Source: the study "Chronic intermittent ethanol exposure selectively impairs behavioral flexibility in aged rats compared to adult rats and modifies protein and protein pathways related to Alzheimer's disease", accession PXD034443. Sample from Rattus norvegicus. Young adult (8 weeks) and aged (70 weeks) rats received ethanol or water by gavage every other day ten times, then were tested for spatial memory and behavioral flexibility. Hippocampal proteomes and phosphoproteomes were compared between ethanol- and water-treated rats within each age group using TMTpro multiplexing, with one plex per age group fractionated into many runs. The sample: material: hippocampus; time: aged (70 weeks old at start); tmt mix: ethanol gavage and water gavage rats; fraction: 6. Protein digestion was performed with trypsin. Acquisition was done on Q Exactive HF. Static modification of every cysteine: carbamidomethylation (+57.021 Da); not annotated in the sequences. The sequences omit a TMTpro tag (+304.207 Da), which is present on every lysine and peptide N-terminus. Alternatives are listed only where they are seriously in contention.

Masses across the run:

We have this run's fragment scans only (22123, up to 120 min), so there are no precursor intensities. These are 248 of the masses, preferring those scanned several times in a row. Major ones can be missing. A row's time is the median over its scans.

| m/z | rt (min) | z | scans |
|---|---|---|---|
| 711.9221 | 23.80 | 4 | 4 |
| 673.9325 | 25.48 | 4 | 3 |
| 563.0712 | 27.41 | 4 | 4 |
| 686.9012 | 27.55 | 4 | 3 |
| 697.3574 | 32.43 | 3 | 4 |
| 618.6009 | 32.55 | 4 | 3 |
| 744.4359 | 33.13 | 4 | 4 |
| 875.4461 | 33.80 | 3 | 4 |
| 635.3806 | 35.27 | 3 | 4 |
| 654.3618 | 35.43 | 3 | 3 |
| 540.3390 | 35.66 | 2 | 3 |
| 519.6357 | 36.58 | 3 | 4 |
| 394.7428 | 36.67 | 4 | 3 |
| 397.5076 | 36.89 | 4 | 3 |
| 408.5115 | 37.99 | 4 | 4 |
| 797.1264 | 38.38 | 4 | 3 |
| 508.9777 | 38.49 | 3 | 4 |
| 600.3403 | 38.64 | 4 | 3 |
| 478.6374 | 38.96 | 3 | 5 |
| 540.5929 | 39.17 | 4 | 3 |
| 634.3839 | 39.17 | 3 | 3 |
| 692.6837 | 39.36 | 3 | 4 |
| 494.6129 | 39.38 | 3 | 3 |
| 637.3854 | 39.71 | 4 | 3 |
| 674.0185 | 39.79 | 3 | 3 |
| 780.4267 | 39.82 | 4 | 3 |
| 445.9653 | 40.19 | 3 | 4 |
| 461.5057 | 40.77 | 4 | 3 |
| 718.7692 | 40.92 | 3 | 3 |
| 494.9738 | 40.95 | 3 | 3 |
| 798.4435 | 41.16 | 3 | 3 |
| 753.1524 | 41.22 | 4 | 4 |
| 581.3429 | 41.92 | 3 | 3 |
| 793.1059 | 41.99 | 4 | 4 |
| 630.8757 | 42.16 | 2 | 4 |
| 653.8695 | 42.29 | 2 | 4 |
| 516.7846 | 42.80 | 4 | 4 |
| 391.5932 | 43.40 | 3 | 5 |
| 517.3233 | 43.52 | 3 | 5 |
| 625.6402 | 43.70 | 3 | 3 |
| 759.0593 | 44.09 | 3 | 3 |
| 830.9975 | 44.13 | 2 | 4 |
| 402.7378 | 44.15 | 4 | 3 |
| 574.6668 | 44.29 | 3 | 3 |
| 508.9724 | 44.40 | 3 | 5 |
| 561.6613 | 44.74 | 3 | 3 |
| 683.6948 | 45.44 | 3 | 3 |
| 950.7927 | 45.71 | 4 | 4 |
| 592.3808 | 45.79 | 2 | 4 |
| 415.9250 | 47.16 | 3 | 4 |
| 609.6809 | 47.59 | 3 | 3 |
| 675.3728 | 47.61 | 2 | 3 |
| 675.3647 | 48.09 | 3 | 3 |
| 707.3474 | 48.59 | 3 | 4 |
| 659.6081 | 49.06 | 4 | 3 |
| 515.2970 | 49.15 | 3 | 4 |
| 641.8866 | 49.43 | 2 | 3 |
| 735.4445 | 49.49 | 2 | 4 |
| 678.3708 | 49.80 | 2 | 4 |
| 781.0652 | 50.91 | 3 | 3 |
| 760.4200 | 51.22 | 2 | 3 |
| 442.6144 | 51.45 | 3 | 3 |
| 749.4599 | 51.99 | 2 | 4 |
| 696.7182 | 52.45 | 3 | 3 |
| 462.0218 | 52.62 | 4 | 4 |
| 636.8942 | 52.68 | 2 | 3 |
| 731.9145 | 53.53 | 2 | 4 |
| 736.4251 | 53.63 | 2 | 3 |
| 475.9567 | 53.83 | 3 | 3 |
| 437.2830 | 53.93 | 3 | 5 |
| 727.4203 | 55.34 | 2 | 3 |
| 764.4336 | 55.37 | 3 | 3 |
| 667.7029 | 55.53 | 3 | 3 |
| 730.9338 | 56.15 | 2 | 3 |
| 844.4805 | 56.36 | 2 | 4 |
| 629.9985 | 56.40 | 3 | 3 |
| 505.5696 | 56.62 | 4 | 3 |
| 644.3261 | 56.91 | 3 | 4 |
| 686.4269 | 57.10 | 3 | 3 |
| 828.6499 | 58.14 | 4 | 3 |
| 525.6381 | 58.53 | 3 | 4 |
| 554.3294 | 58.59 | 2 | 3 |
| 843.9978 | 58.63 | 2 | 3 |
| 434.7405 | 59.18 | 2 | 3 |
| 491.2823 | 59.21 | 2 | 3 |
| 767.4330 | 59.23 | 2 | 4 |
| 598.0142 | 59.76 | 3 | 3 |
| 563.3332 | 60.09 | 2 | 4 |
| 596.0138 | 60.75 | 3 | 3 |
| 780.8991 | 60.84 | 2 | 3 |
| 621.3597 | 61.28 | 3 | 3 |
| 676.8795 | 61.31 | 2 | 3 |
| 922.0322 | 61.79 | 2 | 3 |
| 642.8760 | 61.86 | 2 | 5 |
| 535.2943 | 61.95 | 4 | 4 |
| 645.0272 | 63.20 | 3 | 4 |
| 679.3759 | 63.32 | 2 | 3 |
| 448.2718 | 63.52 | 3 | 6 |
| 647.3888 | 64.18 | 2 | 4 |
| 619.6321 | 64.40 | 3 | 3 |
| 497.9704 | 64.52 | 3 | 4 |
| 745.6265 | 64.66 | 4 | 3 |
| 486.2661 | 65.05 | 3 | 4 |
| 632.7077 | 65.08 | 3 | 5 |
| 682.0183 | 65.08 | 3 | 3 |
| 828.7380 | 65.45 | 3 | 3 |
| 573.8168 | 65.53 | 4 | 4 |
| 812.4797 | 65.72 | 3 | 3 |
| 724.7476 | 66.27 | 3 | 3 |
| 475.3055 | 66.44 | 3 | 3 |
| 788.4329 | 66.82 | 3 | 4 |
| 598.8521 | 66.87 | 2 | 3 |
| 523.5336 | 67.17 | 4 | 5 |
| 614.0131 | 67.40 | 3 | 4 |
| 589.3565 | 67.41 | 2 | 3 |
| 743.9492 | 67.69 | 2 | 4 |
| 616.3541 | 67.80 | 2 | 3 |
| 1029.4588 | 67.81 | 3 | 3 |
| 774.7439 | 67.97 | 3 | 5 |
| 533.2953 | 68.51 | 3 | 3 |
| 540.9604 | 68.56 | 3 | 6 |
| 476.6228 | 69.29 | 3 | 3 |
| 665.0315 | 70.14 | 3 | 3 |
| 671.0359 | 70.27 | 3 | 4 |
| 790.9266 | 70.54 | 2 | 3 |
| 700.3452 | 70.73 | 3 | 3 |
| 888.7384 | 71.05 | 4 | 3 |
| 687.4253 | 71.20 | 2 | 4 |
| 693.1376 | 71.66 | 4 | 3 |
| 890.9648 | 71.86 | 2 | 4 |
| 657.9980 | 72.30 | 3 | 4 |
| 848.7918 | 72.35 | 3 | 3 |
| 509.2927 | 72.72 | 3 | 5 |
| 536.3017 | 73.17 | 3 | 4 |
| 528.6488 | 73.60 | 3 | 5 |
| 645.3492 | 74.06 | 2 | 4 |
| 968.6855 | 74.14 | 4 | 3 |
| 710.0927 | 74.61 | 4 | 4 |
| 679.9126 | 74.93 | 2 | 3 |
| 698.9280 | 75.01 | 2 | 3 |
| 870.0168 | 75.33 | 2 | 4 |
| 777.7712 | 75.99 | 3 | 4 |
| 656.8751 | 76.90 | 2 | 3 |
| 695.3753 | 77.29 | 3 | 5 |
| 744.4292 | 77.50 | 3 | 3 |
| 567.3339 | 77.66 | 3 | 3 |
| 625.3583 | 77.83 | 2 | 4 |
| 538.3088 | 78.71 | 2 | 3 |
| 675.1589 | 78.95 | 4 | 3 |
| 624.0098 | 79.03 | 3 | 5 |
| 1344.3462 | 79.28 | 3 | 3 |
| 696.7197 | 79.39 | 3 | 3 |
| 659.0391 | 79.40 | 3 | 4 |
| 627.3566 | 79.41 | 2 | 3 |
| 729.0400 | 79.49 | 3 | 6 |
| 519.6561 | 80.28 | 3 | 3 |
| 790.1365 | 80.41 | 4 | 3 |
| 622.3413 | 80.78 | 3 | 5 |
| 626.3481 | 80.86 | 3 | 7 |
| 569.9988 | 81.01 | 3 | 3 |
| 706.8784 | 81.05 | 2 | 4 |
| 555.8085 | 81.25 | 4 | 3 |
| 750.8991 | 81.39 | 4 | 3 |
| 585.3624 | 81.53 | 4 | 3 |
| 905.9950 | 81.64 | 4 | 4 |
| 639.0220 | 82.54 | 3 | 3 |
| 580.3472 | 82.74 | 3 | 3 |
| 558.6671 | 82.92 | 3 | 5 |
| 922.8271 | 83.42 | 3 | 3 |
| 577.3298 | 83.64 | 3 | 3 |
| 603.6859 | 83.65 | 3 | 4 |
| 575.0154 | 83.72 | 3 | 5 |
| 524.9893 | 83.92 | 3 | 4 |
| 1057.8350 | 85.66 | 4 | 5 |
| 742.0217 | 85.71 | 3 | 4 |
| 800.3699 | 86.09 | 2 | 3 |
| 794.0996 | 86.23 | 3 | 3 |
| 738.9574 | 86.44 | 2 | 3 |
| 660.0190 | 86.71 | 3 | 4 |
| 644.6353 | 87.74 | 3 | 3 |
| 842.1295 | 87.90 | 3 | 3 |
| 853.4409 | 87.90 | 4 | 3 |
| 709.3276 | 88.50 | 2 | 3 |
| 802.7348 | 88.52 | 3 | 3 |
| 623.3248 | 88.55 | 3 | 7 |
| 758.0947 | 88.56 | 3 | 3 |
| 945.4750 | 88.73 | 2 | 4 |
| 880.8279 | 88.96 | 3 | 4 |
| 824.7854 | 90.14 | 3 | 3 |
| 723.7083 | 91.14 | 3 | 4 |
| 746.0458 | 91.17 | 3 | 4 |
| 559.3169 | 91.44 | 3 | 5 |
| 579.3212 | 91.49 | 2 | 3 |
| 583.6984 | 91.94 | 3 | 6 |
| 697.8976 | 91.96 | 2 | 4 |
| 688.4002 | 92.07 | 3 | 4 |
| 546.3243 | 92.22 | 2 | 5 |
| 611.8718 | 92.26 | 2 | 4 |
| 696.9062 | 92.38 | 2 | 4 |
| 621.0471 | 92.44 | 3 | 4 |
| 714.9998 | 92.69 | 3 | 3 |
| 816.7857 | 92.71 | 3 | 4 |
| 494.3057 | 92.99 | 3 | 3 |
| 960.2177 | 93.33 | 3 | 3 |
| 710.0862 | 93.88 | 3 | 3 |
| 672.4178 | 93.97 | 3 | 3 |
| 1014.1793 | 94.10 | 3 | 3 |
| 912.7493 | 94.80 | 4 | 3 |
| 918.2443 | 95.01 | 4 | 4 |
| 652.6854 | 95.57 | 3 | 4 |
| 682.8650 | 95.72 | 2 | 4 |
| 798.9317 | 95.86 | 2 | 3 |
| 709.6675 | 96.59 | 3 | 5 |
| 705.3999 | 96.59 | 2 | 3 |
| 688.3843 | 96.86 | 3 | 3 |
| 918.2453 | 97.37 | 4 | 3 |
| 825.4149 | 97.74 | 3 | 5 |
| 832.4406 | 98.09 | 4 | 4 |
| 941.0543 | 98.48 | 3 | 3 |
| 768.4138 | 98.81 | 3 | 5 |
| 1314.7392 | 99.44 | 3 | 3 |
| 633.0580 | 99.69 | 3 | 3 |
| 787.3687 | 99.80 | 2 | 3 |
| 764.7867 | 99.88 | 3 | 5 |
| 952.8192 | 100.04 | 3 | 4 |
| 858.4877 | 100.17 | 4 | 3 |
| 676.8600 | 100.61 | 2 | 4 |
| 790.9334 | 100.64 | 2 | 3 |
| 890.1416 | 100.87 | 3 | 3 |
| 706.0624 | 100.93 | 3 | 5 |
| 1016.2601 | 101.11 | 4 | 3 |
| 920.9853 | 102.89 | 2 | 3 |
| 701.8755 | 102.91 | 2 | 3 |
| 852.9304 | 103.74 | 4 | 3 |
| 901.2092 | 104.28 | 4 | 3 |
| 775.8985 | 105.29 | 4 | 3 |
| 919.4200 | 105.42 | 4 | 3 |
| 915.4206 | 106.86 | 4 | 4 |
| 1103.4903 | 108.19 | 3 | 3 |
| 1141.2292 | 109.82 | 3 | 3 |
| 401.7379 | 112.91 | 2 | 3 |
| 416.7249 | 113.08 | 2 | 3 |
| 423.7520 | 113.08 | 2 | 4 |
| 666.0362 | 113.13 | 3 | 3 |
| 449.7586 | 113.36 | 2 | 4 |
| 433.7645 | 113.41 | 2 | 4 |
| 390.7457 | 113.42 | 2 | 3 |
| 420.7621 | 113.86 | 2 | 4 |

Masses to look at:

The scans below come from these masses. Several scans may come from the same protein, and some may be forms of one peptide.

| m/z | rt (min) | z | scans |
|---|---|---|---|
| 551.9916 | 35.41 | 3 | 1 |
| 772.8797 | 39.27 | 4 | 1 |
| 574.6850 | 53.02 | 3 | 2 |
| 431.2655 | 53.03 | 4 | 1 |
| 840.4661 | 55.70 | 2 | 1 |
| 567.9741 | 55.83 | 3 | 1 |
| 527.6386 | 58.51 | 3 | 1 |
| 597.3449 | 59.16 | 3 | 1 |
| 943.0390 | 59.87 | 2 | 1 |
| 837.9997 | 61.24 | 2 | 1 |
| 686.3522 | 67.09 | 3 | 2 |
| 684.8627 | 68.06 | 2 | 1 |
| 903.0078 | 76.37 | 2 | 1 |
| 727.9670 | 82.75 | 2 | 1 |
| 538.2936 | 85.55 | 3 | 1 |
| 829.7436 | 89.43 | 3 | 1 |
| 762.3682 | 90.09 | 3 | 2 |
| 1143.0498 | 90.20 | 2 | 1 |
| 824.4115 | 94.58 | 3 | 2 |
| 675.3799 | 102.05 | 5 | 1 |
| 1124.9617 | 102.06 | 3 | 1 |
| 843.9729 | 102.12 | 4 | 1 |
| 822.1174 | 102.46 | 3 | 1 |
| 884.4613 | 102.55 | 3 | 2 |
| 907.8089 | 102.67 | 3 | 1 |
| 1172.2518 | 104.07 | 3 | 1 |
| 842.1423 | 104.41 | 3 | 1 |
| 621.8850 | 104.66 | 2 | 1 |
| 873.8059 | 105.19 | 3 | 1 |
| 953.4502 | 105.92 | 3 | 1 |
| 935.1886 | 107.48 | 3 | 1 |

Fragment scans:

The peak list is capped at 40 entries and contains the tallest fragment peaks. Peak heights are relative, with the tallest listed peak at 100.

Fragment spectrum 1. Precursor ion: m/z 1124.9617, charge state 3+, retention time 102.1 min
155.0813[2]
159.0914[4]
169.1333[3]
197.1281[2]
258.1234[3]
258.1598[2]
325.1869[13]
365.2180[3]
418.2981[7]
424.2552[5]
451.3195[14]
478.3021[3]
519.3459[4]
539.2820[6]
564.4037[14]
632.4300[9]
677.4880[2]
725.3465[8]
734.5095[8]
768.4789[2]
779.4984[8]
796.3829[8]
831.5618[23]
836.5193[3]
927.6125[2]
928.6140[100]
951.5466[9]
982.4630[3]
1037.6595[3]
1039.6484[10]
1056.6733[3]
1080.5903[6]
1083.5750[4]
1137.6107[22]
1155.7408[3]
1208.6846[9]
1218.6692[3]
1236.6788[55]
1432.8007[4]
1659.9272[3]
Explained peaks:
ion	m/z
internal PG	155.0813
imm(W)	159.0914
internal VP-CO	169.1333
internal VP	197.1281
internal AW	258.1234
internal PVQ	325.1869
internal PPGI	365.2180
b1	418.2981
internal VPVQ	424.2552
y1	451.3195
internal PPGII	478.3021
b2	519.3459
internal PVQVD	539.2820
y2	564.4037
b3	632.4300
y3	677.4880
y4	734.5095
b4	779.4984
y5	831.5618
b5	836.5193
y6	928.6140
b6	951.5466
y7-NH3	1039.6484
y7	1056.6733
b7	1080.5903
b8	1137.6107
y8	1155.7408
a9	1208.6846
b9-H2O	1218.6692
b9	1236.6788
b11	1432.8007
b13	1659.9272
Best candidate: ITIFGDEGVPVQVDGEAWVQPPGIIK
Confidence: 99%
Other candidates: none close

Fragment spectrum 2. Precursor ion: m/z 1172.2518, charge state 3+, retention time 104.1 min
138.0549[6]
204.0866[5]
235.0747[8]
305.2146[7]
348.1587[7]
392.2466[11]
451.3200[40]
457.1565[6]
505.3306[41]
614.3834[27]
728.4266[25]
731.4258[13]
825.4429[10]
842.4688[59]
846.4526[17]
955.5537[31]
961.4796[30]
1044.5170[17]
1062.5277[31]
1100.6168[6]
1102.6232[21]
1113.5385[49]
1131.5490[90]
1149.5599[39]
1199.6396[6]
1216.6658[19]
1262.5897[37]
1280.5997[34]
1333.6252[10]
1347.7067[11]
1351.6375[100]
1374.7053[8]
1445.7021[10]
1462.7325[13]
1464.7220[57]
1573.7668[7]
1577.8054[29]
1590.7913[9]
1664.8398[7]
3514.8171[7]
Explained peaks:
ion	m/z
internal SM[+15.9949]	235.0747
cleaved tag	305.2146
internal LSM[+15.9949]	348.1587
b1	392.2466
y1	451.3200
internal PEDD	457.1565
b2	505.3306
y2	614.3834
y3	728.4266
b4	731.4258
y4-NH3	825.4429
y4	842.4688
b5	846.4526
y5	955.5537
b6	961.4796
b7-H2O	1044.5170
b7	1062.5277
y6	1102.6232
b8-H2O	1131.5490
b8	1149.5599
y7-NH3	1199.6396
y7	1216.6658
b9-H2O	1262.5897
b9	1280.5997
b10-H2O	1333.6252
y8	1347.7067
b10	1351.6375
y9-NH3	1445.7021
y9	1462.7325
b11	1464.7220
y10-NH3	1573.7668
b12	1577.8054
y10	1590.7913
b13	1664.8398
Best candidate: SLPEDDTSMAILSM[+15.9949]LQDMNFINNYK
Confidence: 99%
Other candidates: none close

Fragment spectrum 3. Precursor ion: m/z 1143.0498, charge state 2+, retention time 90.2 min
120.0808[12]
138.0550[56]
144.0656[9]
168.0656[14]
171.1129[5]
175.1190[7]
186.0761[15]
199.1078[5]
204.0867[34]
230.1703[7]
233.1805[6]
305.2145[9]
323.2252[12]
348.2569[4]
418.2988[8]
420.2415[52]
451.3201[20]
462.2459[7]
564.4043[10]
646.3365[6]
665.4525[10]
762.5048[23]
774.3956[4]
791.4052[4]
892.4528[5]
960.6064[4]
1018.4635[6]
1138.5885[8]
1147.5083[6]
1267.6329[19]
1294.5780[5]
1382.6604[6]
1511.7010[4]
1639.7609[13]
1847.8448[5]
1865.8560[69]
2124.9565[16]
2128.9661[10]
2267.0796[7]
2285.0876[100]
Explained peaks:
ion	m/z
imm(F)	120.0808
y1	175.1190
cleaved tag	305.2145
b1	420.2415
y3	462.2459
b3	646.3365
b5	774.3956
y6	791.4052
y7	892.4528
b7	1018.4635
y9	1138.5885
b8	1147.5083
y10	1267.6329
b9	1294.5780
y11	1382.6604
y12	1511.7010
y14	1639.7609
y16-H2O	1847.8448
y16	1865.8560
prec	2285.0876
Best candidate: DPEGAEDEFVTSIETWR
Confidence: 99%
Other candidates: none close

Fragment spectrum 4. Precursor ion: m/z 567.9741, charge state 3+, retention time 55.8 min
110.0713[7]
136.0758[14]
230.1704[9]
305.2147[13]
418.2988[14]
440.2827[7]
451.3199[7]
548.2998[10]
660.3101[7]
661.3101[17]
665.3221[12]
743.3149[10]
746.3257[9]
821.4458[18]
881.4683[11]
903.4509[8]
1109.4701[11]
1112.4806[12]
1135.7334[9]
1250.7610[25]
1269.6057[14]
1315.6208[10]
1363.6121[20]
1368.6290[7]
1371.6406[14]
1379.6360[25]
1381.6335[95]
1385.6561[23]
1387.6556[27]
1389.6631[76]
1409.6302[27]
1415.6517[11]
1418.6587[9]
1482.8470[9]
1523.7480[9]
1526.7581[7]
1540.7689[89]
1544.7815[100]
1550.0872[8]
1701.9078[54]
Explained peaks:
ion	m/z
imm(Y)	136.0758
cleaved tag	305.2147
y1	451.3199
b6	903.4509
prec	1701.9078
Best candidate: SAVGFDYQGK and a sodium ion in place of a proton (+21.982 Da), position not fixed by the fragments
Confidence: 30%
Other candidates: none close

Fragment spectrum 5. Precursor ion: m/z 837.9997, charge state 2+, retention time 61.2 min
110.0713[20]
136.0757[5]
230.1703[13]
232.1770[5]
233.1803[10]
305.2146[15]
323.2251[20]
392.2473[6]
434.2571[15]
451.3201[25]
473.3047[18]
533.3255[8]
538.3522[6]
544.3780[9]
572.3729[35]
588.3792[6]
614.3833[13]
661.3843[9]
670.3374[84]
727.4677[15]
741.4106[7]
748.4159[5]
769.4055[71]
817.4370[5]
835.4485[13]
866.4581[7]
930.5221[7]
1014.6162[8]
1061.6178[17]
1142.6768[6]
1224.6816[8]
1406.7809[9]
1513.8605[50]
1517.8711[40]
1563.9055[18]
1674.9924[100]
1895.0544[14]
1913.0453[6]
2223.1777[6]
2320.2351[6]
Explained peaks:
ion	m/z
imm(Y)	136.0757
cleaved tag	305.2146
b1	434.2571
y1	451.3201
b2	533.3255
y2	614.3833
b3	661.3843
y3	727.4677
b4	748.4159
b5-H2O	817.4370
b5	835.4485
b6-H2O	930.5221
y6	1014.6162
b7	1061.6178
y7	1142.6768
b8	1224.6816
prec	1674.9924
Best candidate: EVQSSILYK
Confidence: 99%
Other candidates: none close

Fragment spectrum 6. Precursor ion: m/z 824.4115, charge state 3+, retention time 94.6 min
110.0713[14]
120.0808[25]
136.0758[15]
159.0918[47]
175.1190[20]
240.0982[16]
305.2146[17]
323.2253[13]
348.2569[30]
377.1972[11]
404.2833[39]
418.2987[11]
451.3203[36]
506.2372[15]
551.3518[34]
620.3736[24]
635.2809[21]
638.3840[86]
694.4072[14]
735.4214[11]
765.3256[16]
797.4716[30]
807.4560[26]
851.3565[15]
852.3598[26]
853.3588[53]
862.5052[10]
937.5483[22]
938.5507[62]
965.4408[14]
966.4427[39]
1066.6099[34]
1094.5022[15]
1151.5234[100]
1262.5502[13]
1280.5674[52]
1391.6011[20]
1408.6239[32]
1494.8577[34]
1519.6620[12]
Explained peaks:
ion	m/z
imm(F)	120.0808
imm(W)	159.0918
y1	175.1190
cleaved tag	305.2146
y3	377.1972
b1	404.2833
y4	506.2372
b2	551.3518
b3-H2O	620.3736
y5	635.2809
b3	638.3840
y7	851.3565
b5	937.5483
Best candidate: VFSWLQQEGQLSEEEMAR
Confidence: 99%
Other candidates: none close

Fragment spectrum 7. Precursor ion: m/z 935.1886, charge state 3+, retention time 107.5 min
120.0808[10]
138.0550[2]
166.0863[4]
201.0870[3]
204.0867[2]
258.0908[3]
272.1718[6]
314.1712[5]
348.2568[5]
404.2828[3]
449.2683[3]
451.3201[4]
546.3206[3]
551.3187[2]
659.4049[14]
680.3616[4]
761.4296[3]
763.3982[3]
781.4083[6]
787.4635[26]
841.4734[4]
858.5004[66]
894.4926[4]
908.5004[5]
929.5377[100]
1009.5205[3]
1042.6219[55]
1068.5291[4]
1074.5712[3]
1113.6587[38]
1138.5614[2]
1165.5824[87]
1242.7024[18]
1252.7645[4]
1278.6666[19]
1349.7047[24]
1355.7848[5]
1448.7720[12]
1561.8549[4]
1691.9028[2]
Explained peaks:
ion	m/z
imm(F)	120.0808
internal AE	201.0870
internal PC	258.0908
y2	272.1718
internal LAE	314.1712
b2	449.2683
b3	546.3206
b4	659.4049
y6	761.4296
b5	787.4635
b6-NH3	841.4734
b6	858.5004
y7	908.5004
b7	929.5377
b8	1042.6219
y8	1068.5291
b9	1113.6587
y9	1165.5824
b10	1242.7024
y10	1278.6666
y11	1349.7047
b11	1355.7848
y12	1448.7720
y13	1561.8549
Best candidate: SGPIQAALAELVALPCFFTLQPR
Confidence: 99%
Other candidates: none close

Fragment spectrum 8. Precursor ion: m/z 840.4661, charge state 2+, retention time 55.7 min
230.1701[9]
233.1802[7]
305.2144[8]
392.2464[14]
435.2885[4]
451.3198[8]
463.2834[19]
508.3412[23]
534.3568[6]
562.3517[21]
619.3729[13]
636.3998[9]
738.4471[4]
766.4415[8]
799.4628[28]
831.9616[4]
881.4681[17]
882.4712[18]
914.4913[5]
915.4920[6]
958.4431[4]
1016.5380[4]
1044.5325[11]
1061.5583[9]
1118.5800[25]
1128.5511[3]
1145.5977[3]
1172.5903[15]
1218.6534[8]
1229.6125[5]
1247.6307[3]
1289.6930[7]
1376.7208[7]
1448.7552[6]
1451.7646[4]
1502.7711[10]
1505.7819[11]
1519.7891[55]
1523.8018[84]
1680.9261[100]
Explained peaks:
ion	m/z
cleaved tag	305.2144
b1	392.2464
a2	435.2885
y1	451.3198
b2	463.2834
y2	508.3412
a3	534.3568
b3	562.3517
b4	619.3729
y3	636.3998
a5	738.4471
b5	766.4415
y4	799.4628
b6	881.4681
b6 13C	882.4712
y5	914.4913
a7	1016.5380
b7	1044.5325
y6	1061.5583
y7	1118.5800
b8	1172.5903
b9	1229.6125
Best candidate: SAVGFDYQGK
Confidence: 99%
Other candidates: none close

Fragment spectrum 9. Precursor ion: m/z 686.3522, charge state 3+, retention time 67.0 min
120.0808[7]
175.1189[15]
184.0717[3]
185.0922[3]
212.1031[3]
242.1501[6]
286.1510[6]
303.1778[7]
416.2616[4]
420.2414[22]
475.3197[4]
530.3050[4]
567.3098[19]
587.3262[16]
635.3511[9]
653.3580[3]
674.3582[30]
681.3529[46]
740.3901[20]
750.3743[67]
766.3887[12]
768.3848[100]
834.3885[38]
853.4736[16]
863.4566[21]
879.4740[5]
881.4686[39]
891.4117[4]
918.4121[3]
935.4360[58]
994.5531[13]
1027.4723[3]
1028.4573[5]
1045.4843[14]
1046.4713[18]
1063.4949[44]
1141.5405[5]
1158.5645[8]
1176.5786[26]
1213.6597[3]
Explained peaks:
ion	m/z
imm(F)	120.0808
y1	175.1189
internal IQ	242.1501
y2-NH3	286.1510
y2	303.1778
y3	416.2616
b1	420.2414
y4	530.3050
b2	567.3098
y5	587.3262
a3	653.3580
y6	674.3582
b3	681.3529
a4	740.3901
b4-H2O	750.3743
b4	768.3848
y7	834.3885
a5	853.4736
b5-H2O	863.4566
b5	881.4686
y8-NH3	918.4121
y8	935.4360
b6	994.5531
y9-H2O	1045.4843
y9-NH3	1046.4713
y9	1063.4949
y10-H2O	1158.5645
y10	1176.5786
Best candidate: DFNSIIQTCSGNIQR
Confidence: 99%
Other candidates: none close

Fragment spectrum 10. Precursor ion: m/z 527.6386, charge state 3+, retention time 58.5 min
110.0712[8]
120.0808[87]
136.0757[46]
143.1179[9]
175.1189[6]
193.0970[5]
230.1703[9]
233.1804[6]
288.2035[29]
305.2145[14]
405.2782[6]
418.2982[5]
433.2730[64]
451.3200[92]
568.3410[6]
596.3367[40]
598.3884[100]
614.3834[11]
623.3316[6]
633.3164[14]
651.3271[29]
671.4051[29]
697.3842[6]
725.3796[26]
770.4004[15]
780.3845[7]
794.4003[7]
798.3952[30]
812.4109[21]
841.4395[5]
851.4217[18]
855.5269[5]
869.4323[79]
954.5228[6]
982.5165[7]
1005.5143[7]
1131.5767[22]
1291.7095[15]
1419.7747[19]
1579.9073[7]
Explained peaks:
ion	m/z
imm(F)	120.0808
imm(Y)	136.0757
cleaved tag	305.2145
a1	405.2782
b1	433.2730
y1	451.3200
a2	568.3410
b2	596.3367
y2	598.3884
a3	697.3842
b3	725.3796
b4-H2O	794.4003
b4	812.4109
a5	841.4395
b5-H2O	851.4217
y5	855.5269
b5	869.4323
a6	954.5228
b6	982.5165
prec	1579.9073
Best candidate: QYESGIFK picked at isotope +1
Confidence: 99%
Other candidates: none close

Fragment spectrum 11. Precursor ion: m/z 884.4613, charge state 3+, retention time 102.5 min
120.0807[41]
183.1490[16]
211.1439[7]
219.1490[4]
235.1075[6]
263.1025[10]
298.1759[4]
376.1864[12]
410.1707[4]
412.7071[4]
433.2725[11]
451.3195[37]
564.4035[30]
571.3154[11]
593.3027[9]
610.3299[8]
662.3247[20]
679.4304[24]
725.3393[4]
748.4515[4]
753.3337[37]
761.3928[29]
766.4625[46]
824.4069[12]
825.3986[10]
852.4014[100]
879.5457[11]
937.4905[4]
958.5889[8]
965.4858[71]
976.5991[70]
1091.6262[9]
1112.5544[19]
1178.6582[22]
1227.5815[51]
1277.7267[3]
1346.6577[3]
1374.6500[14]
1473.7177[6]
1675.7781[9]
Explained peaks:
ion	m/z
imm(F)	120.0807
internal PL-CO	183.1490
internal PL	211.1439
internal FD-CO	235.1075
internal FD	263.1025
internal PLS	298.1759
internal LFD	376.1864
internal FDF	410.1707
b1	433.2725
y1	451.3195
y2	564.4035
b2	593.3027
y3	679.4304
a3	725.3393
y4-H2O	748.4515
b3	753.3337
y4	766.4625
a4	824.4069
b4	852.4014
y5	879.5457
a5	937.4905
y6-H2O	958.5889
b5	965.4858
y6	976.5991
y7	1091.6262
b6	1112.5544
y8	1178.6582
b7	1227.5815
y9	1277.7267
a8	1346.6577
b8	1374.6500
b9	1473.7177
b11	1675.7781
Best candidate: QCCVLFDFVSDPLSDLK
Confidence: 99%
Other candidates: none close

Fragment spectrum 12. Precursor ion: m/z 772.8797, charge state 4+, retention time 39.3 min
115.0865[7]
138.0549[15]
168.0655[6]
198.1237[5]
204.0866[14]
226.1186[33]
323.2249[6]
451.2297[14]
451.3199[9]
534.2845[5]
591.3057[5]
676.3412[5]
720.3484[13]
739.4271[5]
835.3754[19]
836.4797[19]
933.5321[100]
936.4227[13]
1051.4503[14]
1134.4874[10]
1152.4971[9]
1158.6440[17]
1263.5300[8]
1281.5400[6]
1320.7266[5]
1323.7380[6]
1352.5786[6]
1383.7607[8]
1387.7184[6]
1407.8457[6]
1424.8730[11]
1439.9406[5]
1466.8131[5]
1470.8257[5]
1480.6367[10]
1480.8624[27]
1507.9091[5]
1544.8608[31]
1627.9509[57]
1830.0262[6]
Explained peaks:
ion	m/z
internal QP-CO	198.1237
internal QP	226.1186
internal QPQP	451.2297
y1	451.3199
b3	534.2845
b4	591.3057
internal PQPQPQ	676.3412
b5	720.3484
y4	739.4271
b6	835.3754
y5	836.4797
y6	933.5321
b7	936.4227
b8	1051.4503
b9-H2O	1134.4874
b9	1152.4971
y8	1158.6440
b10-H2O	1263.5300
b10	1281.5400
b11	1352.5786
y10	1383.7607
b12	1480.6367
Best candidate: DGGGEN[+0.9840]TDTEAQPQPQPQPPSSNK
Confidence: 99%
Other candidates: none close

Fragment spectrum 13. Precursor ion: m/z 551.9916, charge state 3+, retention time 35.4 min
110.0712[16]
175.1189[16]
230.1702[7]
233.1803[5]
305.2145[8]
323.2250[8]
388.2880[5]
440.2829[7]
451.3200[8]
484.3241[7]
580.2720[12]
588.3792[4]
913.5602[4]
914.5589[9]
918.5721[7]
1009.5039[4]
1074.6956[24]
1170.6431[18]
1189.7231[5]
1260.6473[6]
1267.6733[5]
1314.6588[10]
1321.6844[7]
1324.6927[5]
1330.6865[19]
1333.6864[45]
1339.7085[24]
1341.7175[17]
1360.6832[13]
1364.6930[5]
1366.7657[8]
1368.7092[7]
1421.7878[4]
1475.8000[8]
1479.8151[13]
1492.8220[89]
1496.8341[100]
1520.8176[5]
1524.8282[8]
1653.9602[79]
Explained peaks:
ion	m/z
y1	175.1189
cleaved tag	305.2145
y4	484.3241
b2	580.2720
y7	1074.6956
b5	1170.6431
y8	1189.7231
b7	1366.7657
prec	1653.9602
Best candidate: CDTGKPVLR
Confidence: 90%
Other candidates: none close

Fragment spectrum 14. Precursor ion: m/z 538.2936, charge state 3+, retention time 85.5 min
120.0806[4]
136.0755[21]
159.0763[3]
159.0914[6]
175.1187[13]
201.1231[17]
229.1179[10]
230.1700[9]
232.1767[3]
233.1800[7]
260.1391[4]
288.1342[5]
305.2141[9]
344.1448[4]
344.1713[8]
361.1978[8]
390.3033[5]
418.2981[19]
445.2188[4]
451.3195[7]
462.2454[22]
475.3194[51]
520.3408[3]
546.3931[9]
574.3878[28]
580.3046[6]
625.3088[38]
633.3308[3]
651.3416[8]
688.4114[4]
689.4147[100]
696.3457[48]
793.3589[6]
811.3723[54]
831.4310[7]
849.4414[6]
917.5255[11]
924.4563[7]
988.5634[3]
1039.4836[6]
Explained peaks:
ion	m/z
imm(Y)	136.0755
imm(W)	159.0914
y1	175.1187
internal DL-CO	201.1231
internal DL	229.1179
internal TW-CO	260.1391
internal TW	288.1342
cleaved tag	305.2141
internal DLD	344.1448
y2-NH3	344.1713
y2	361.1978
a1	390.3033
b1	418.2981
y3-NH3	445.2188
y3	462.2454
b2	475.3194
a3	546.3931
b3	574.3878
y4	625.3088
b4	689.4147
y5	696.3457
y6-H2O	793.3589
y6	811.3723
b6	917.5255
y7	924.4563
b7	988.5634
y8	1039.4836
Best candidate: LGVDLDAYTWR
Confidence: 99%
Other candidates: none close

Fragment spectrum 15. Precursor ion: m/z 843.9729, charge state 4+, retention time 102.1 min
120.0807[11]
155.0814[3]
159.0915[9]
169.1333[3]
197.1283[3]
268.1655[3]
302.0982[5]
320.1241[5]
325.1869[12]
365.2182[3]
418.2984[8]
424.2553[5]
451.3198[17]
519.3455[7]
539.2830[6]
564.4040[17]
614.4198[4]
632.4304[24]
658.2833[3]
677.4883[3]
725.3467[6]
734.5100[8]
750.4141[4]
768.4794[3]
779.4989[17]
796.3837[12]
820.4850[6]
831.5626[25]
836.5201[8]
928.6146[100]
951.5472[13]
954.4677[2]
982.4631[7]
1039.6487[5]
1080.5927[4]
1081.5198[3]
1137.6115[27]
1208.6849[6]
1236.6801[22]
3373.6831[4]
The same neutral mass as scan 1, in a different charge state and at about the same time. Recurring here: that scan's b8, b9, y1, y2, y3, y4, y5 and y6.
Explained peaks:
ion	m/z
imm(F)	120.0807
internal PG	155.0814
imm(W)	159.0915
internal VP-CO	169.1333
internal VP	197.1283
internal PGI	268.1655
internal GDE	302.0982
internal FGD	320.1241
internal PVQ	325.1869
internal PPGI	365.2182
b1	418.2984
internal VPVQ	424.2553
y1	451.3198
b2	519.3455
internal PVQVD	539.2830
y2	564.4040
b3-H2O	614.4198
b3	632.4304
y3	677.4883
y4	734.5100
b4	779.4989
y5	831.5626
b5	836.5201
y6	928.6146
b6	951.5472
y7-NH3	1039.6487
b7	1080.5927
b8	1137.6115
a9	1208.6849
b9	1236.6801
Best candidate: ITIFGDEGVPVQVDGEAWVQPPGIIK
Confidence: 99%
Other candidates: none close

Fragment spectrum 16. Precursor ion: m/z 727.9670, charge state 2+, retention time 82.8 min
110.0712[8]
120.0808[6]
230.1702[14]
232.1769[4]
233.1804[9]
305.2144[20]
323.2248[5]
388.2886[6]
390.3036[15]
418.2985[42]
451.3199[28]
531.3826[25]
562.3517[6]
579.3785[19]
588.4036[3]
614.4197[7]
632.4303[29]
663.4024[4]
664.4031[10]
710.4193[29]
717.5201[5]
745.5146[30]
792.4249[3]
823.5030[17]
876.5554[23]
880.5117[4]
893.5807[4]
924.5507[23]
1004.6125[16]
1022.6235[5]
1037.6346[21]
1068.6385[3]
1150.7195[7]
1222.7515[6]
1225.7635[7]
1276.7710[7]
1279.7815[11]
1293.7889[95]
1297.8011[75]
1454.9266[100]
Explained peaks:
ion	m/z
cleaved tag	305.2144
a1	390.3036
b1	418.2985
y1	451.3199
b2	531.3826
y2-NH3	562.3517
y2	579.3785
b3-H2O	614.4197
b3	632.4303
y3	710.4193
a4	717.5201
b4	745.5146
y4	823.5030
b5	876.5554
y5	924.5507
b6	1004.6125
y6	1037.6346
prec	1454.9266
Best candidate: LLTLMQK
Confidence: 99%
Other candidates: none close

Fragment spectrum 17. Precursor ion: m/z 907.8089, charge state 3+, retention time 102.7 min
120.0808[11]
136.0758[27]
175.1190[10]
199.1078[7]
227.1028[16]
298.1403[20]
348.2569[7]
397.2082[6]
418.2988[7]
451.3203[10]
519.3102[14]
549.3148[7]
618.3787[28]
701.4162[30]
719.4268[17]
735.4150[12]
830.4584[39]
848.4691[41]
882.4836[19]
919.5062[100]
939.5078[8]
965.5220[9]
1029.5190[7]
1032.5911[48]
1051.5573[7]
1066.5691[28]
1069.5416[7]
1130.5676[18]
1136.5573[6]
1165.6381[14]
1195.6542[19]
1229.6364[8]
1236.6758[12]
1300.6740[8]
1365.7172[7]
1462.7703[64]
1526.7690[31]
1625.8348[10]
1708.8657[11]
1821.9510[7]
Explained peaks:
ion	m/z
imm(F)	120.0808
imm(Y)	136.0758
y1	175.1190
internal PE-CO	199.1078
internal PE	227.1028
internal PEA	298.1403
internal PEAV	397.2082
b2	519.3102
y4	549.3148
b3	618.3787
b4-H2O	701.4162
b4	719.4268
y6	735.4150
b5-H2O	830.4584
b5	848.4691
y7	882.4836
b6	919.5062
y8-CH4SO	965.5220
y8	1029.5190
b7	1032.5911
y9-CH4SO	1066.5691
y9	1130.5676
y10-CH4SO	1165.6381
b8	1195.6542
y10	1229.6364
y11-CH4SO	1236.6758
y11	1300.6740
y12-CH4SO	1365.7172
y13-CH4SO	1462.7703
y13	1526.7690
y14-CH4SO	1625.8348
Best candidate: DVVTEAIYPEAVTM[+15.9949]FSVNLFR
Confidence: 99%
Other candidates: none close

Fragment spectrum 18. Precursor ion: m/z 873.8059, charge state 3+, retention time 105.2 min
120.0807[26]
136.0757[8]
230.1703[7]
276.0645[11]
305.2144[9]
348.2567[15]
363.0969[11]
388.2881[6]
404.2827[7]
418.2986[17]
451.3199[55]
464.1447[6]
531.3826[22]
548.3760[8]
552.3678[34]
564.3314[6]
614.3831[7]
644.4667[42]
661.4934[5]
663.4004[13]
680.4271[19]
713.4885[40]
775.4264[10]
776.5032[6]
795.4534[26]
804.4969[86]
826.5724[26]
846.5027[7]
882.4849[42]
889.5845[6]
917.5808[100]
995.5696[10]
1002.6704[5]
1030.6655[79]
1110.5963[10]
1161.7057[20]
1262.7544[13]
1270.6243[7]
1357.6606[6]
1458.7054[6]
Explained peaks:
ion	m/z
internal CD	276.0645
cleaved tag	305.2144
internal SCD	363.0969
b1	418.2986
y1	451.3199
internal TSCD	464.1447
b2	531.3826
y2	552.3678
b3	644.4667
y3-NH3	663.4004
y3	680.4271
a4	776.5032
y4	795.4534
b4	804.4969
y5	882.4849
a5	889.5845
b5	917.5808
y6	995.5696
a6	1002.6704
b6	1030.6655
y7	1110.5963
b7	1161.7057
b8	1262.7544
y8	1270.6243
y9	1357.6606
y10	1458.7054
Best candidate: LLLCLLMTSCDLSDQTK
Confidence: 99%
Other candidates: none close

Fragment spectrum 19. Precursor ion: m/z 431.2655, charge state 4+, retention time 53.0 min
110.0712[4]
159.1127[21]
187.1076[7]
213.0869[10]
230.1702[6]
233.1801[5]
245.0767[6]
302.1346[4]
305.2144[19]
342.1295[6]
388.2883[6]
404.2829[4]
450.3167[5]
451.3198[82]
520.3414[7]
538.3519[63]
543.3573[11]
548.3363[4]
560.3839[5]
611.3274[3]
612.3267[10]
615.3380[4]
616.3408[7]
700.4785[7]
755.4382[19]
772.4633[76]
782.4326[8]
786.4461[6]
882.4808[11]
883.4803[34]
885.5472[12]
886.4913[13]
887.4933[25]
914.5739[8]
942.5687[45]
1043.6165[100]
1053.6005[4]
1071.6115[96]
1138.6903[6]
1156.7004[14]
Explained peaks:
ion	m/z
internal PD	213.0869
cleaved tag	305.2144
b1	404.2829
y1	451.3198
y2-H2O	520.3414
y2	538.3519
b2-NH3	543.3573
b2	560.3839
b4-NH3	755.4382
b4	772.4633
b5	885.5472
a6	914.5739
b6	942.5687
a7	1043.6165
b7-H2O	1053.6005
b7	1071.6115
Best candidate: VRPDLGELSK
Confidence: 99%
Other candidates: none close

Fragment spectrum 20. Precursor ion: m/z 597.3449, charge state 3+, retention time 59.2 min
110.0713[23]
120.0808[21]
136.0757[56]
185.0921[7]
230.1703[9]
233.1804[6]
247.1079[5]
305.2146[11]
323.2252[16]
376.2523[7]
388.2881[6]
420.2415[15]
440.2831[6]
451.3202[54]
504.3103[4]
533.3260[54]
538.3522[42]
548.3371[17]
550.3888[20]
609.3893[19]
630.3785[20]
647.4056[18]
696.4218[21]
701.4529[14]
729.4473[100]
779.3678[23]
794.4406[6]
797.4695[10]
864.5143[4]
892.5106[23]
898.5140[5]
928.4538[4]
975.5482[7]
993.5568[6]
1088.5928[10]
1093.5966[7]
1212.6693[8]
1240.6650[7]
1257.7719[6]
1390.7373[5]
Explained peaks:
ion	m/z
imm(Y)	136.0757
cleaved tag	305.2146
b1	420.2415
y1	451.3202
b2	533.3260
y2	538.3522
y3	609.3893
b3	630.3785
y4	696.4218
a4	701.4529
b4	729.4473
y5	797.4695
a5	864.5143
b5	892.5106
y6	898.5140
b6-H2O	975.5482
b6	993.5568
y9-NH3	1240.6650
Best candidate: DLPVYTTSASK
Confidence: 99%
Other candidates: none close

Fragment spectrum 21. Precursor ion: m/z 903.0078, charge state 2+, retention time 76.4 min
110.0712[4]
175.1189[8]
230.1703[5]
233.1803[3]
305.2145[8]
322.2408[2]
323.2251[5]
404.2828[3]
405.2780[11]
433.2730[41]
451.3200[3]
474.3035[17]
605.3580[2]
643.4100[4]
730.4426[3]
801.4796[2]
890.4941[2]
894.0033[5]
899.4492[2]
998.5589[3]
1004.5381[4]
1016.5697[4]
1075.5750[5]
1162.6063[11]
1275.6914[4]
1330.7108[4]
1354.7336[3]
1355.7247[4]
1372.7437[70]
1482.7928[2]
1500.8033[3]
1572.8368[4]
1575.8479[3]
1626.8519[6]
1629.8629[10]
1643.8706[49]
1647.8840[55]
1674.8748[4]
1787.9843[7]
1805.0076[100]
Explained peaks:
ion	m/z
y1	175.1189
cleaved tag	305.2145
a1	405.2780
b1	433.2730
y4	474.3035
b3	643.4100
b4	730.4426
b5	801.4796
y8	890.4941
prec-H2O++	894.0033
b7-H2O	998.5589
y9	1004.5381
b7	1016.5697
y10	1075.5750
y11	1162.6063
y12	1275.6914
y13-H2O	1354.7336
y13-NH3	1355.7247
y13	1372.7437
prec	1805.0076
Best candidate: QPLSANTLSDVLSR
Confidence: 99%
Other candidates: none close

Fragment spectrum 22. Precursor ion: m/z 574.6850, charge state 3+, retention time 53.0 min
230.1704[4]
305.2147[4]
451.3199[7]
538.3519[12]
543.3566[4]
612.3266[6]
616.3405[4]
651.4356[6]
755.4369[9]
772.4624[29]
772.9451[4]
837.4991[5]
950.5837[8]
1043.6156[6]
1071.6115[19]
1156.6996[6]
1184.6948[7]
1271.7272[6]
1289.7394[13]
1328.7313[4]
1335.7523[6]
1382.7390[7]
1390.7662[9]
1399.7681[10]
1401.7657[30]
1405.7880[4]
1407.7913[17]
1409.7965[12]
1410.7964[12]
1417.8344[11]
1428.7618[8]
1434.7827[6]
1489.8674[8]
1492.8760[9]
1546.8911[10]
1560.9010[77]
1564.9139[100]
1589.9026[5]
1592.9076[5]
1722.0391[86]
The same neutral mass as scan 19, at another charge and at about the same time. Recurring here: that scan's b4, b7, y1 and y2.
Explained peaks:
ion	m/z
cleaved tag	305.2147
y1	451.3199
y2	538.3519
b2-NH3	543.3566
y3	651.4356
b4-NH3	755.4369
b4	772.4624
y5	837.4991
y6	950.5837
a7	1043.6156
b7	1071.6115
a8	1156.6996
b8	1184.6948
b9	1271.7272
prec	1722.0391
Best candidate: VRPDLGELSK
Confidence: 99%
Other candidates: none close

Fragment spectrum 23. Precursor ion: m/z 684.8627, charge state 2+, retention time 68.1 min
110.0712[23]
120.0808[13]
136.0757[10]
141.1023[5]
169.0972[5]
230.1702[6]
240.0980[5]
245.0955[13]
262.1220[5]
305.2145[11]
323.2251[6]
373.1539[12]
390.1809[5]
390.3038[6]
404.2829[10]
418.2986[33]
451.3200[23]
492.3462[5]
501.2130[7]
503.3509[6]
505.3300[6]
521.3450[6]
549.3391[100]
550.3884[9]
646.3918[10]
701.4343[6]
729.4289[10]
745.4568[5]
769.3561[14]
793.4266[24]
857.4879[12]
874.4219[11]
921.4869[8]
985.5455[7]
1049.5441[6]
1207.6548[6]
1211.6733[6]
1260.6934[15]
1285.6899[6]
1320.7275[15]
Explained peaks:
ion	m/z
cleaved tag	305.2145
internal PM[+15.9949]Q	373.1539
a1	390.3038
b1	418.2986
internal PM[+15.9949]QQ	501.2130
a2	521.3450
b2	549.3391
b3	646.3918
b4-CH4SO	729.4289
b4	793.4266
b5-CH4SO	857.4879
b5	921.4869
b6-CH4SO	985.5455
b6	1049.5441
Best candidate: LMPM[+15.9949]QQIST
Confidence: 99%
Other candidates: none close

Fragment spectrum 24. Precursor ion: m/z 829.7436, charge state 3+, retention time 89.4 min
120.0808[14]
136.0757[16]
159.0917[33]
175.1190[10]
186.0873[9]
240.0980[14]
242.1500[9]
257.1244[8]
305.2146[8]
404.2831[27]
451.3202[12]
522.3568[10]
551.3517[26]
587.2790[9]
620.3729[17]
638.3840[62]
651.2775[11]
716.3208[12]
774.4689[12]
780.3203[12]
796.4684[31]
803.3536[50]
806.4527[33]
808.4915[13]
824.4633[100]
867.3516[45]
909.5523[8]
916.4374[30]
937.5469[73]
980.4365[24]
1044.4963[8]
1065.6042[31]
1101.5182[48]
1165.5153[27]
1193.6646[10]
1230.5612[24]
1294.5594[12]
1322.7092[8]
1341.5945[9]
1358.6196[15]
Against scan 6, the neutral mass is about 16.00 Da heavier. Recurring here: scan 6's b1, b2, b3, b5 and y1. Shifted by that mass: scan 6's y5 to 651.2775, y7 to 867.3516.
Explained peaks:
ion	m/z
imm(F)	120.0808
imm(W)	159.0917
y1	175.1190
internal GQ	186.0873
internal LQ	242.1500
internal QQ	257.1244
cleaved tag	305.2146
b1	404.2831
b2	551.3517
y5-CH4SO	587.2790
b3-H2O	620.3729
b3	638.3840
y5	651.2775
y6-CH4SO	716.3208
y6	780.3203
a4	796.4684
y7-CH4SO	803.3536
b4-H2O	806.4527
b4	824.4633
y7	867.3516
a5	909.5523
y8-CH4SO	916.4374
b5	937.5469
y8	980.4365
y9-CH4SO	1044.4963
b6	1065.6042
y10-CH4SO	1101.5182
y10	1165.5153
b7	1193.6646
y11-CH4SO	1230.5612
y11	1294.5594
b8	1322.7092
y12-CH4SO	1358.6196
Best candidate: VFSWLQQEGQLSEEEM[+15.9949]AR
Confidence: 99%
Other candidates: none close

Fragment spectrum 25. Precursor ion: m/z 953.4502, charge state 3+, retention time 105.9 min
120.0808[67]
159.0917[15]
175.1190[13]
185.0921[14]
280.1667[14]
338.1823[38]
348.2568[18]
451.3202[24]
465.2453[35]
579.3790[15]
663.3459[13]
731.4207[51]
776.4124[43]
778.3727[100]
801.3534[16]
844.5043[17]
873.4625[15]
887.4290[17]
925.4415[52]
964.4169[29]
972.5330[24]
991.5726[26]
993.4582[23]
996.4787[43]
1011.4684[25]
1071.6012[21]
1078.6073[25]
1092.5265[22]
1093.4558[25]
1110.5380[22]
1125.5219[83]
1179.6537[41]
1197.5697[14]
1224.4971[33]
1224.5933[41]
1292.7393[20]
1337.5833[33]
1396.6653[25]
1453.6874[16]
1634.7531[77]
Explained peaks:
ion	m/z
imm(F)	120.0808
y1	175.1190
internal PS	185.0921
y2	338.1823
b1	465.2453
b3	663.3459
b4	778.3727
y6	801.3534
b5	925.4415
y7	964.4169
b6	996.4787
y8	1093.4558
b7	1125.5219
y9	1224.4971
b8	1224.5933
y10	1337.5833
y13	1634.7531
Best candidate: CPTDFAEVPSILMEYFSNDYR
Confidence: 99%
Other candidates: none close

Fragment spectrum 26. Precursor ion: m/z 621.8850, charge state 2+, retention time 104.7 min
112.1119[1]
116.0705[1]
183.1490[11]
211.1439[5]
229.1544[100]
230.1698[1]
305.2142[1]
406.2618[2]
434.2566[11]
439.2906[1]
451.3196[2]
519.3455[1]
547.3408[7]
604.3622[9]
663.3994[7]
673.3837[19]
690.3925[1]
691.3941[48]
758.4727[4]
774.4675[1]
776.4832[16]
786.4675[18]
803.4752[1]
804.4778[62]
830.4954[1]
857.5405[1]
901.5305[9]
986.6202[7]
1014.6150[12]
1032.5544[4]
Explained peaks:
ion	m/z
y2-H2O	211.1439
y2	229.1544
cleaved tag	305.2142
a1	406.2618
b1	434.2566
y4	439.2906
a2	519.3455
b2	547.3408
b3	604.3622
a4	663.3994
b4-H2O	673.3837
b4	691.3941
a5	776.4832
b5-H2O	786.4675
b5	804.4778
b6	901.5305
a7	986.6202
b7	1014.6150
Best candidate: ELGSLPLPL
Confidence: 99%
Other candidates: none close

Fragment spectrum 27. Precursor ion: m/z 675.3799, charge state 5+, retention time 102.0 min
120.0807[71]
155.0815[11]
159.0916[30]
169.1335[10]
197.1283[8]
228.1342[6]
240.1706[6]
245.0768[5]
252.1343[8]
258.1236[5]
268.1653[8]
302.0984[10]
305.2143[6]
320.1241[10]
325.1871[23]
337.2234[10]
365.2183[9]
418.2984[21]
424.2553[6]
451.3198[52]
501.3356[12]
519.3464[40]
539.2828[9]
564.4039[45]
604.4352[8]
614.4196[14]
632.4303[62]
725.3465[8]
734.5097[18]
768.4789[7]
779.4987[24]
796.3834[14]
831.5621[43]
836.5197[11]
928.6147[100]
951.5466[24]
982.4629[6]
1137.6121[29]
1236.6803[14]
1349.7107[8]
Same neutral mass as scan 1, in a different charge state and at about the same time. The peaks in common include scan 1's b6, b8, b9, y1, y2, y4, y5 and y6.
Explained peaks:
ion	m/z
imm(F)	120.0807
internal PG	155.0815
imm(W)	159.0916
internal VP-CO	169.1335
internal VP	197.1283
internal VQ	228.1342
internal DE	245.0768
internal PPG	252.1343
internal AW	258.1236
internal PGI	268.1653
internal GDE	302.0984
cleaved tag	305.2143
internal FGD	320.1241
internal PVQ	325.1871
internal PPGI	365.2183
b1	418.2984
internal VPVQ	424.2553
y1	451.3198
b2-H2O	501.3356
b2	519.3464
internal PVQVD	539.2828
y2	564.4039
a3	604.4352
b3-H2O	614.4196
b3	632.4303
y4	734.5097
b4	779.4987
y5	831.5621
b5	836.5197
y6	928.6147
b6	951.5466
b8	1137.6121
b9	1236.6803
Best candidate: ITIFGDEGVPVQVDGEAWVQPPGIIK
Confidence: 99%
Other candidates: none close

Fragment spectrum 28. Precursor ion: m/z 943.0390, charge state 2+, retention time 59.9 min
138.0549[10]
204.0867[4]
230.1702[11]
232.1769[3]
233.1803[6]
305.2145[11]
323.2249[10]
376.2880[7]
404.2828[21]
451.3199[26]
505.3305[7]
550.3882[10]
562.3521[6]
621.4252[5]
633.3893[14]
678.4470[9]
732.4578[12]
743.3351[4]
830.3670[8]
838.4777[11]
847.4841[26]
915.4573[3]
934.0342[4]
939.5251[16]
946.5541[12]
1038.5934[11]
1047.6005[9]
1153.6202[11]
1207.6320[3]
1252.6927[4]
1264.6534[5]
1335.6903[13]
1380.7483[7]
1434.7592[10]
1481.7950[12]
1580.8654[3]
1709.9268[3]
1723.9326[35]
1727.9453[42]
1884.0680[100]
Explained peaks:
ion	m/z
cleaved tag	305.2145
a1	376.2880
b1	404.2828
y1	451.3199
b2	505.3305
y2	550.3882
b3	562.3521
y3	621.4252
b4	633.3893
y4	678.4470
b5	732.4578
y5	838.4777
b6	847.4841
prec-H2O++	934.0342
y6	939.5251
b7	946.5541
y7	1038.5934
b8	1047.6005
y8	1153.6202
b9	1207.6320
y9	1252.6927
b10	1264.6534
b11	1335.6903
y11	1380.7483
b12	1434.7592
y12	1481.7950
Best candidate: VTGAVDVTCGAVK
Confidence: 99%
Other candidates: none close

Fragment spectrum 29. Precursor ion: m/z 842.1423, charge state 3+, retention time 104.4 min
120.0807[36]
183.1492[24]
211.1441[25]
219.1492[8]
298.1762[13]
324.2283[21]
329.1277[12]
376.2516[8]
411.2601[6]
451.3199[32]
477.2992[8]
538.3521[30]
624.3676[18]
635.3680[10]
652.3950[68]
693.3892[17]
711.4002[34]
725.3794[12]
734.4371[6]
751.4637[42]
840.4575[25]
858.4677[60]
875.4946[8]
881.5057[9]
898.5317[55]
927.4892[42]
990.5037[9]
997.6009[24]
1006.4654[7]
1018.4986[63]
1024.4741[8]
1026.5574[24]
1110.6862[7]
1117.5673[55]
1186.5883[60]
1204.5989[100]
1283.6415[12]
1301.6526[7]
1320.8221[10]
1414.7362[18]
Explained peaks:
ion	m/z
imm(F)	120.0807
internal PL-CO	183.1492
internal PL	211.1441
internal SPL	298.1762
internal PLL	324.2283
b1	376.2516
internal SPLL	411.2601
y1	451.3199
b2	477.2992
y2	538.3521
b3	624.3676
y3-NH3	635.3680
y3	652.3950
b4-H2O	693.3892
b4	711.4002
y4-NH3	734.4371
y4	751.4637
b5-H2O	840.4575
b5	858.4677
y5-NH3	881.5057
y5	898.5317
a6	990.5037
y6	997.6009
b6	1018.4986
y7	1110.6862
b7	1117.5673
b8-H2O	1186.5883
b8	1204.5989
b9-H2O	1283.6415
b9	1301.6526
y9	1320.8221
b10	1414.7362
Best candidate: ATFSFCVSPLLVFVNSK
Confidence: 99%
Other candidates: none close

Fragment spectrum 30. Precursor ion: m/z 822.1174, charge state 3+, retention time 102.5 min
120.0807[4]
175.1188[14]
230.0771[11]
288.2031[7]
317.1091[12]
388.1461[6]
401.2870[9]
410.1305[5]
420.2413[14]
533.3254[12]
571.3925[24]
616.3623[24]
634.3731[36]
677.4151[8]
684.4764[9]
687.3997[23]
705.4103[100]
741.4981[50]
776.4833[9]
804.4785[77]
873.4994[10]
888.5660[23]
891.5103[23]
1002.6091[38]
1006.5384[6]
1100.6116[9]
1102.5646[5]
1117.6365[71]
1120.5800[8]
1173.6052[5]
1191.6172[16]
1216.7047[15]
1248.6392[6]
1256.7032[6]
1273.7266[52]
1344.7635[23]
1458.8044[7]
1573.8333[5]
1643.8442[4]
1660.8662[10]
Explained peaks:
ion	m/z
imm(F)	120.0807
y1	175.1188
internal N[+0.9840]N	230.0771
y2	288.2031
internal SN[+0.9840]N	317.1091
internal SN[+0.9840]NA	388.1461
y3	401.2870
b1	420.2413
b2	533.3254
y5	571.3925
b3-H2O	616.3623
b3	634.3731
a4	677.4151
y6	684.4764
b4-H2O	687.3997
b4	705.4103
y7	741.4981
a5	776.4833
b5	804.4785
b6-H2O	873.4994
y8	888.5660
b6	891.5103
y9	1002.6091
b7	1006.5384
y10-NH3	1100.6116
b8-H2O	1102.5646
y10	1117.6365
b8	1120.5800
b9-H2O	1173.6052
b9	1191.6172
y11	1216.7047
b10	1248.6392
y12-NH3	1256.7032
y12	1273.7266
y13	1344.7635
y14	1458.8044
y15	1573.8333
y16-NH3	1643.8442
y16	1660.8662
Best candidate: DLTAVSN[+0.9840]NAGVDNFGLGLLLR
Confidence: 95%
Other candidates: none close

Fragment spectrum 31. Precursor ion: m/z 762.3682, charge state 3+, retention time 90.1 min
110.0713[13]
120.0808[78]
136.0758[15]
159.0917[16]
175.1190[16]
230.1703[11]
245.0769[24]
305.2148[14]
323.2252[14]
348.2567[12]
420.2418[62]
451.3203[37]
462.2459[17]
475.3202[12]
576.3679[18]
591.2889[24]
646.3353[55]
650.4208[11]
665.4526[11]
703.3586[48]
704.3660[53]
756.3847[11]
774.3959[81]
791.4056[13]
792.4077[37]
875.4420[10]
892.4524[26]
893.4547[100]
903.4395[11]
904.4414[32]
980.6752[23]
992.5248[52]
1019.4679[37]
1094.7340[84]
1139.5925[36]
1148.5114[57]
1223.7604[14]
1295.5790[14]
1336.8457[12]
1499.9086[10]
Same neutral mass as scan 3, in a different charge state and at about the same time. Recurring here: scan 3's b1, b3, b5, y1, y3, y6 and y7.
Explained peaks:
ion	m/z
imm(F)	120.0808
imm(W)	159.0917
y1	175.1190
internal ED	245.0769
cleaved tag	305.2148
b1	420.2418
y3	462.2459
y4	591.2889
b3	646.3353
b4	703.3586
y5	704.3660
b5-H2O	756.3847
b5	774.3959
y6	791.4056
a6	875.4420
y7	892.4524
b6	903.4395
Best candidate: DPEGAEDEFVTSIETWR
Confidence: 99%
Other candidates: none close

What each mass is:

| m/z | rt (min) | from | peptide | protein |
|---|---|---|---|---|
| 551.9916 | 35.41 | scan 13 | CDTGKPVLR | Dgkh |
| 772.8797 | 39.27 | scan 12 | DGGGEN[+0.9840]TDTEAQPQPQPQPPSSNK | Ppp2r5d |
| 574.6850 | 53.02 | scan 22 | VRPDLGELSK | Ndufa8 |
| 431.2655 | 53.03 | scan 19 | VRPDLGELSK | Ndufa8 |
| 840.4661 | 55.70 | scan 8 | SAVGFDYQGK | Cttn |
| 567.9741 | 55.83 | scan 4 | SAVGFDYQGK and a sodium ion in place of a proton (+21.982 Da), position not fixed by the fragments (only a guess) | Cttn, if the peptide is right |
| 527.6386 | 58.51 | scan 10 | QYESGIFK picked at isotope +1 | Umps |
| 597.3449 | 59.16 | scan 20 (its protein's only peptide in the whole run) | DLPVYTTSASK | Zdhhc20 (rests on one peptide) |
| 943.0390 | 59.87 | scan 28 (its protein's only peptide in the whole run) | VTGAVDVTCGAVK | Plin3 (rests on one peptide) |
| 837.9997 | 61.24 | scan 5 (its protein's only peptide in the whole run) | EVQSSILYK | Thra (rests on one peptide) |
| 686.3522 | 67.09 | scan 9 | DFNSIIQTCSGNIQR | Stx12 |
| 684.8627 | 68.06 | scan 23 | LMPM[+15.9949]QQIST | Oxct1 |
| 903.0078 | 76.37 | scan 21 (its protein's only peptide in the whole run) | QPLSANTLSDVLSR | Fryl (rests on one peptide) |
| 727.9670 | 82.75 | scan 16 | LLTLMQK | Umps |
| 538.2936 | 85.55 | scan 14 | LGVDLDAYTWR | Gart |
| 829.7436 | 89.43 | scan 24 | VFSWLQQEGQLSEEEM[+15.9949]AR | Gart |
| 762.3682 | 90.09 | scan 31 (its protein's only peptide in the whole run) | DPEGAEDEFVTSIETWR | Abhd4 (rests on one peptide) |
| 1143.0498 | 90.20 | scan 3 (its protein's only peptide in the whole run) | DPEGAEDEFVTSIETWR | Abhd4 (rests on one peptide) |
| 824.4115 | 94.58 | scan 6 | VFSWLQQEGQLSEEEMAR | Gart |
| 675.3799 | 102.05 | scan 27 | ITIFGDEGVPVQVDGEAWVQPPGIIK | Dgkh |
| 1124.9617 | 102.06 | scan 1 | ITIFGDEGVPVQVDGEAWVQPPGIIK | Dgkh |
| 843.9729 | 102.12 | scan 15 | ITIFGDEGVPVQVDGEAWVQPPGIIK | Dgkh |
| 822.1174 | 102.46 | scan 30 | DLTAVSN[+0.9840]NAGVDNFGLGLLLR | Oxct1 |
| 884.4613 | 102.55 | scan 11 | QCCVLFDFVSDPLSDLK | Ppp2r5d |
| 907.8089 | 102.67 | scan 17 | DVVTEAIYPEAVTM[+15.9949]FSVNLFR | Ppp2r5d |
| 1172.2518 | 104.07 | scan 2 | SLPEDDTSMAILSM[+15.9949]LQDMNFINNYK | Pde2a |
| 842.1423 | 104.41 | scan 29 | ATFSFCVSPLLVFVNSK | Dgkh |
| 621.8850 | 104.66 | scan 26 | ELGSLPLPL | Stx12 |
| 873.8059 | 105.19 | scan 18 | LLLCLLMTSCDLSDQTK | Pde2a |
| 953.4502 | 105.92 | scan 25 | CPTDFAEVPSILMEYFSNDYR | Mipep |
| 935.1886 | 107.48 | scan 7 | SGPIQAALAELVALPCFFTLQPR | Ncan |

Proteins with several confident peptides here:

- Scans 1, 13, 15, 27 and 29: 3 peptides of Diacylglycerol kinase (Dgkh, D3ZSZ6). These scans cover residues 515-531, 1096-1121 and 1150-1158 of its 1404 residues.
- Scans 2 and 18: 2 peptides of cGMP-dependent 3',5'-cyclic phosphodiesterase (Pde2a, Q01062). These scans cover residues 597-621 and 786-802 of its 928 residues.
- Scans 6, 14 and 24: 2 peptides of Trifunctional purine biosynthetic protein adenosine-3 (Gart, A6JLG8). These scans cover residues 698-708 and 712-729 of its 1010 residues.
- Scans 9 and 26: 2 peptides of Syntaxin-12 (Stx12, G3V7P1). These scans cover residues 21-35 and 83-91 of its 274 residues.
- Scans 10 and 16: 2 peptides of Uridine 5'-monophosphate synthase (Umps, A0ABK0M2N2). These scans cover residues 243-249 and 325-332 of its 494 residues.
- Scans 11, 12 and 17: 3 peptides of Serine/threonine-protein phosphatase 2A 56 kDa regulatory subunit (Ppp2r5d, A0A8I6A6K6). These scans cover residues 103-126, 193-209 and 230-250 of its 671 residues.
- Scans 23 and 30: 2 peptides of Succinyl-CoA:3-ketoacid coenzyme A transferase 1, mitochondrial (Oxct1, B2GV06). These scans cover residues 84-104 and 512-520 of its 520 residues.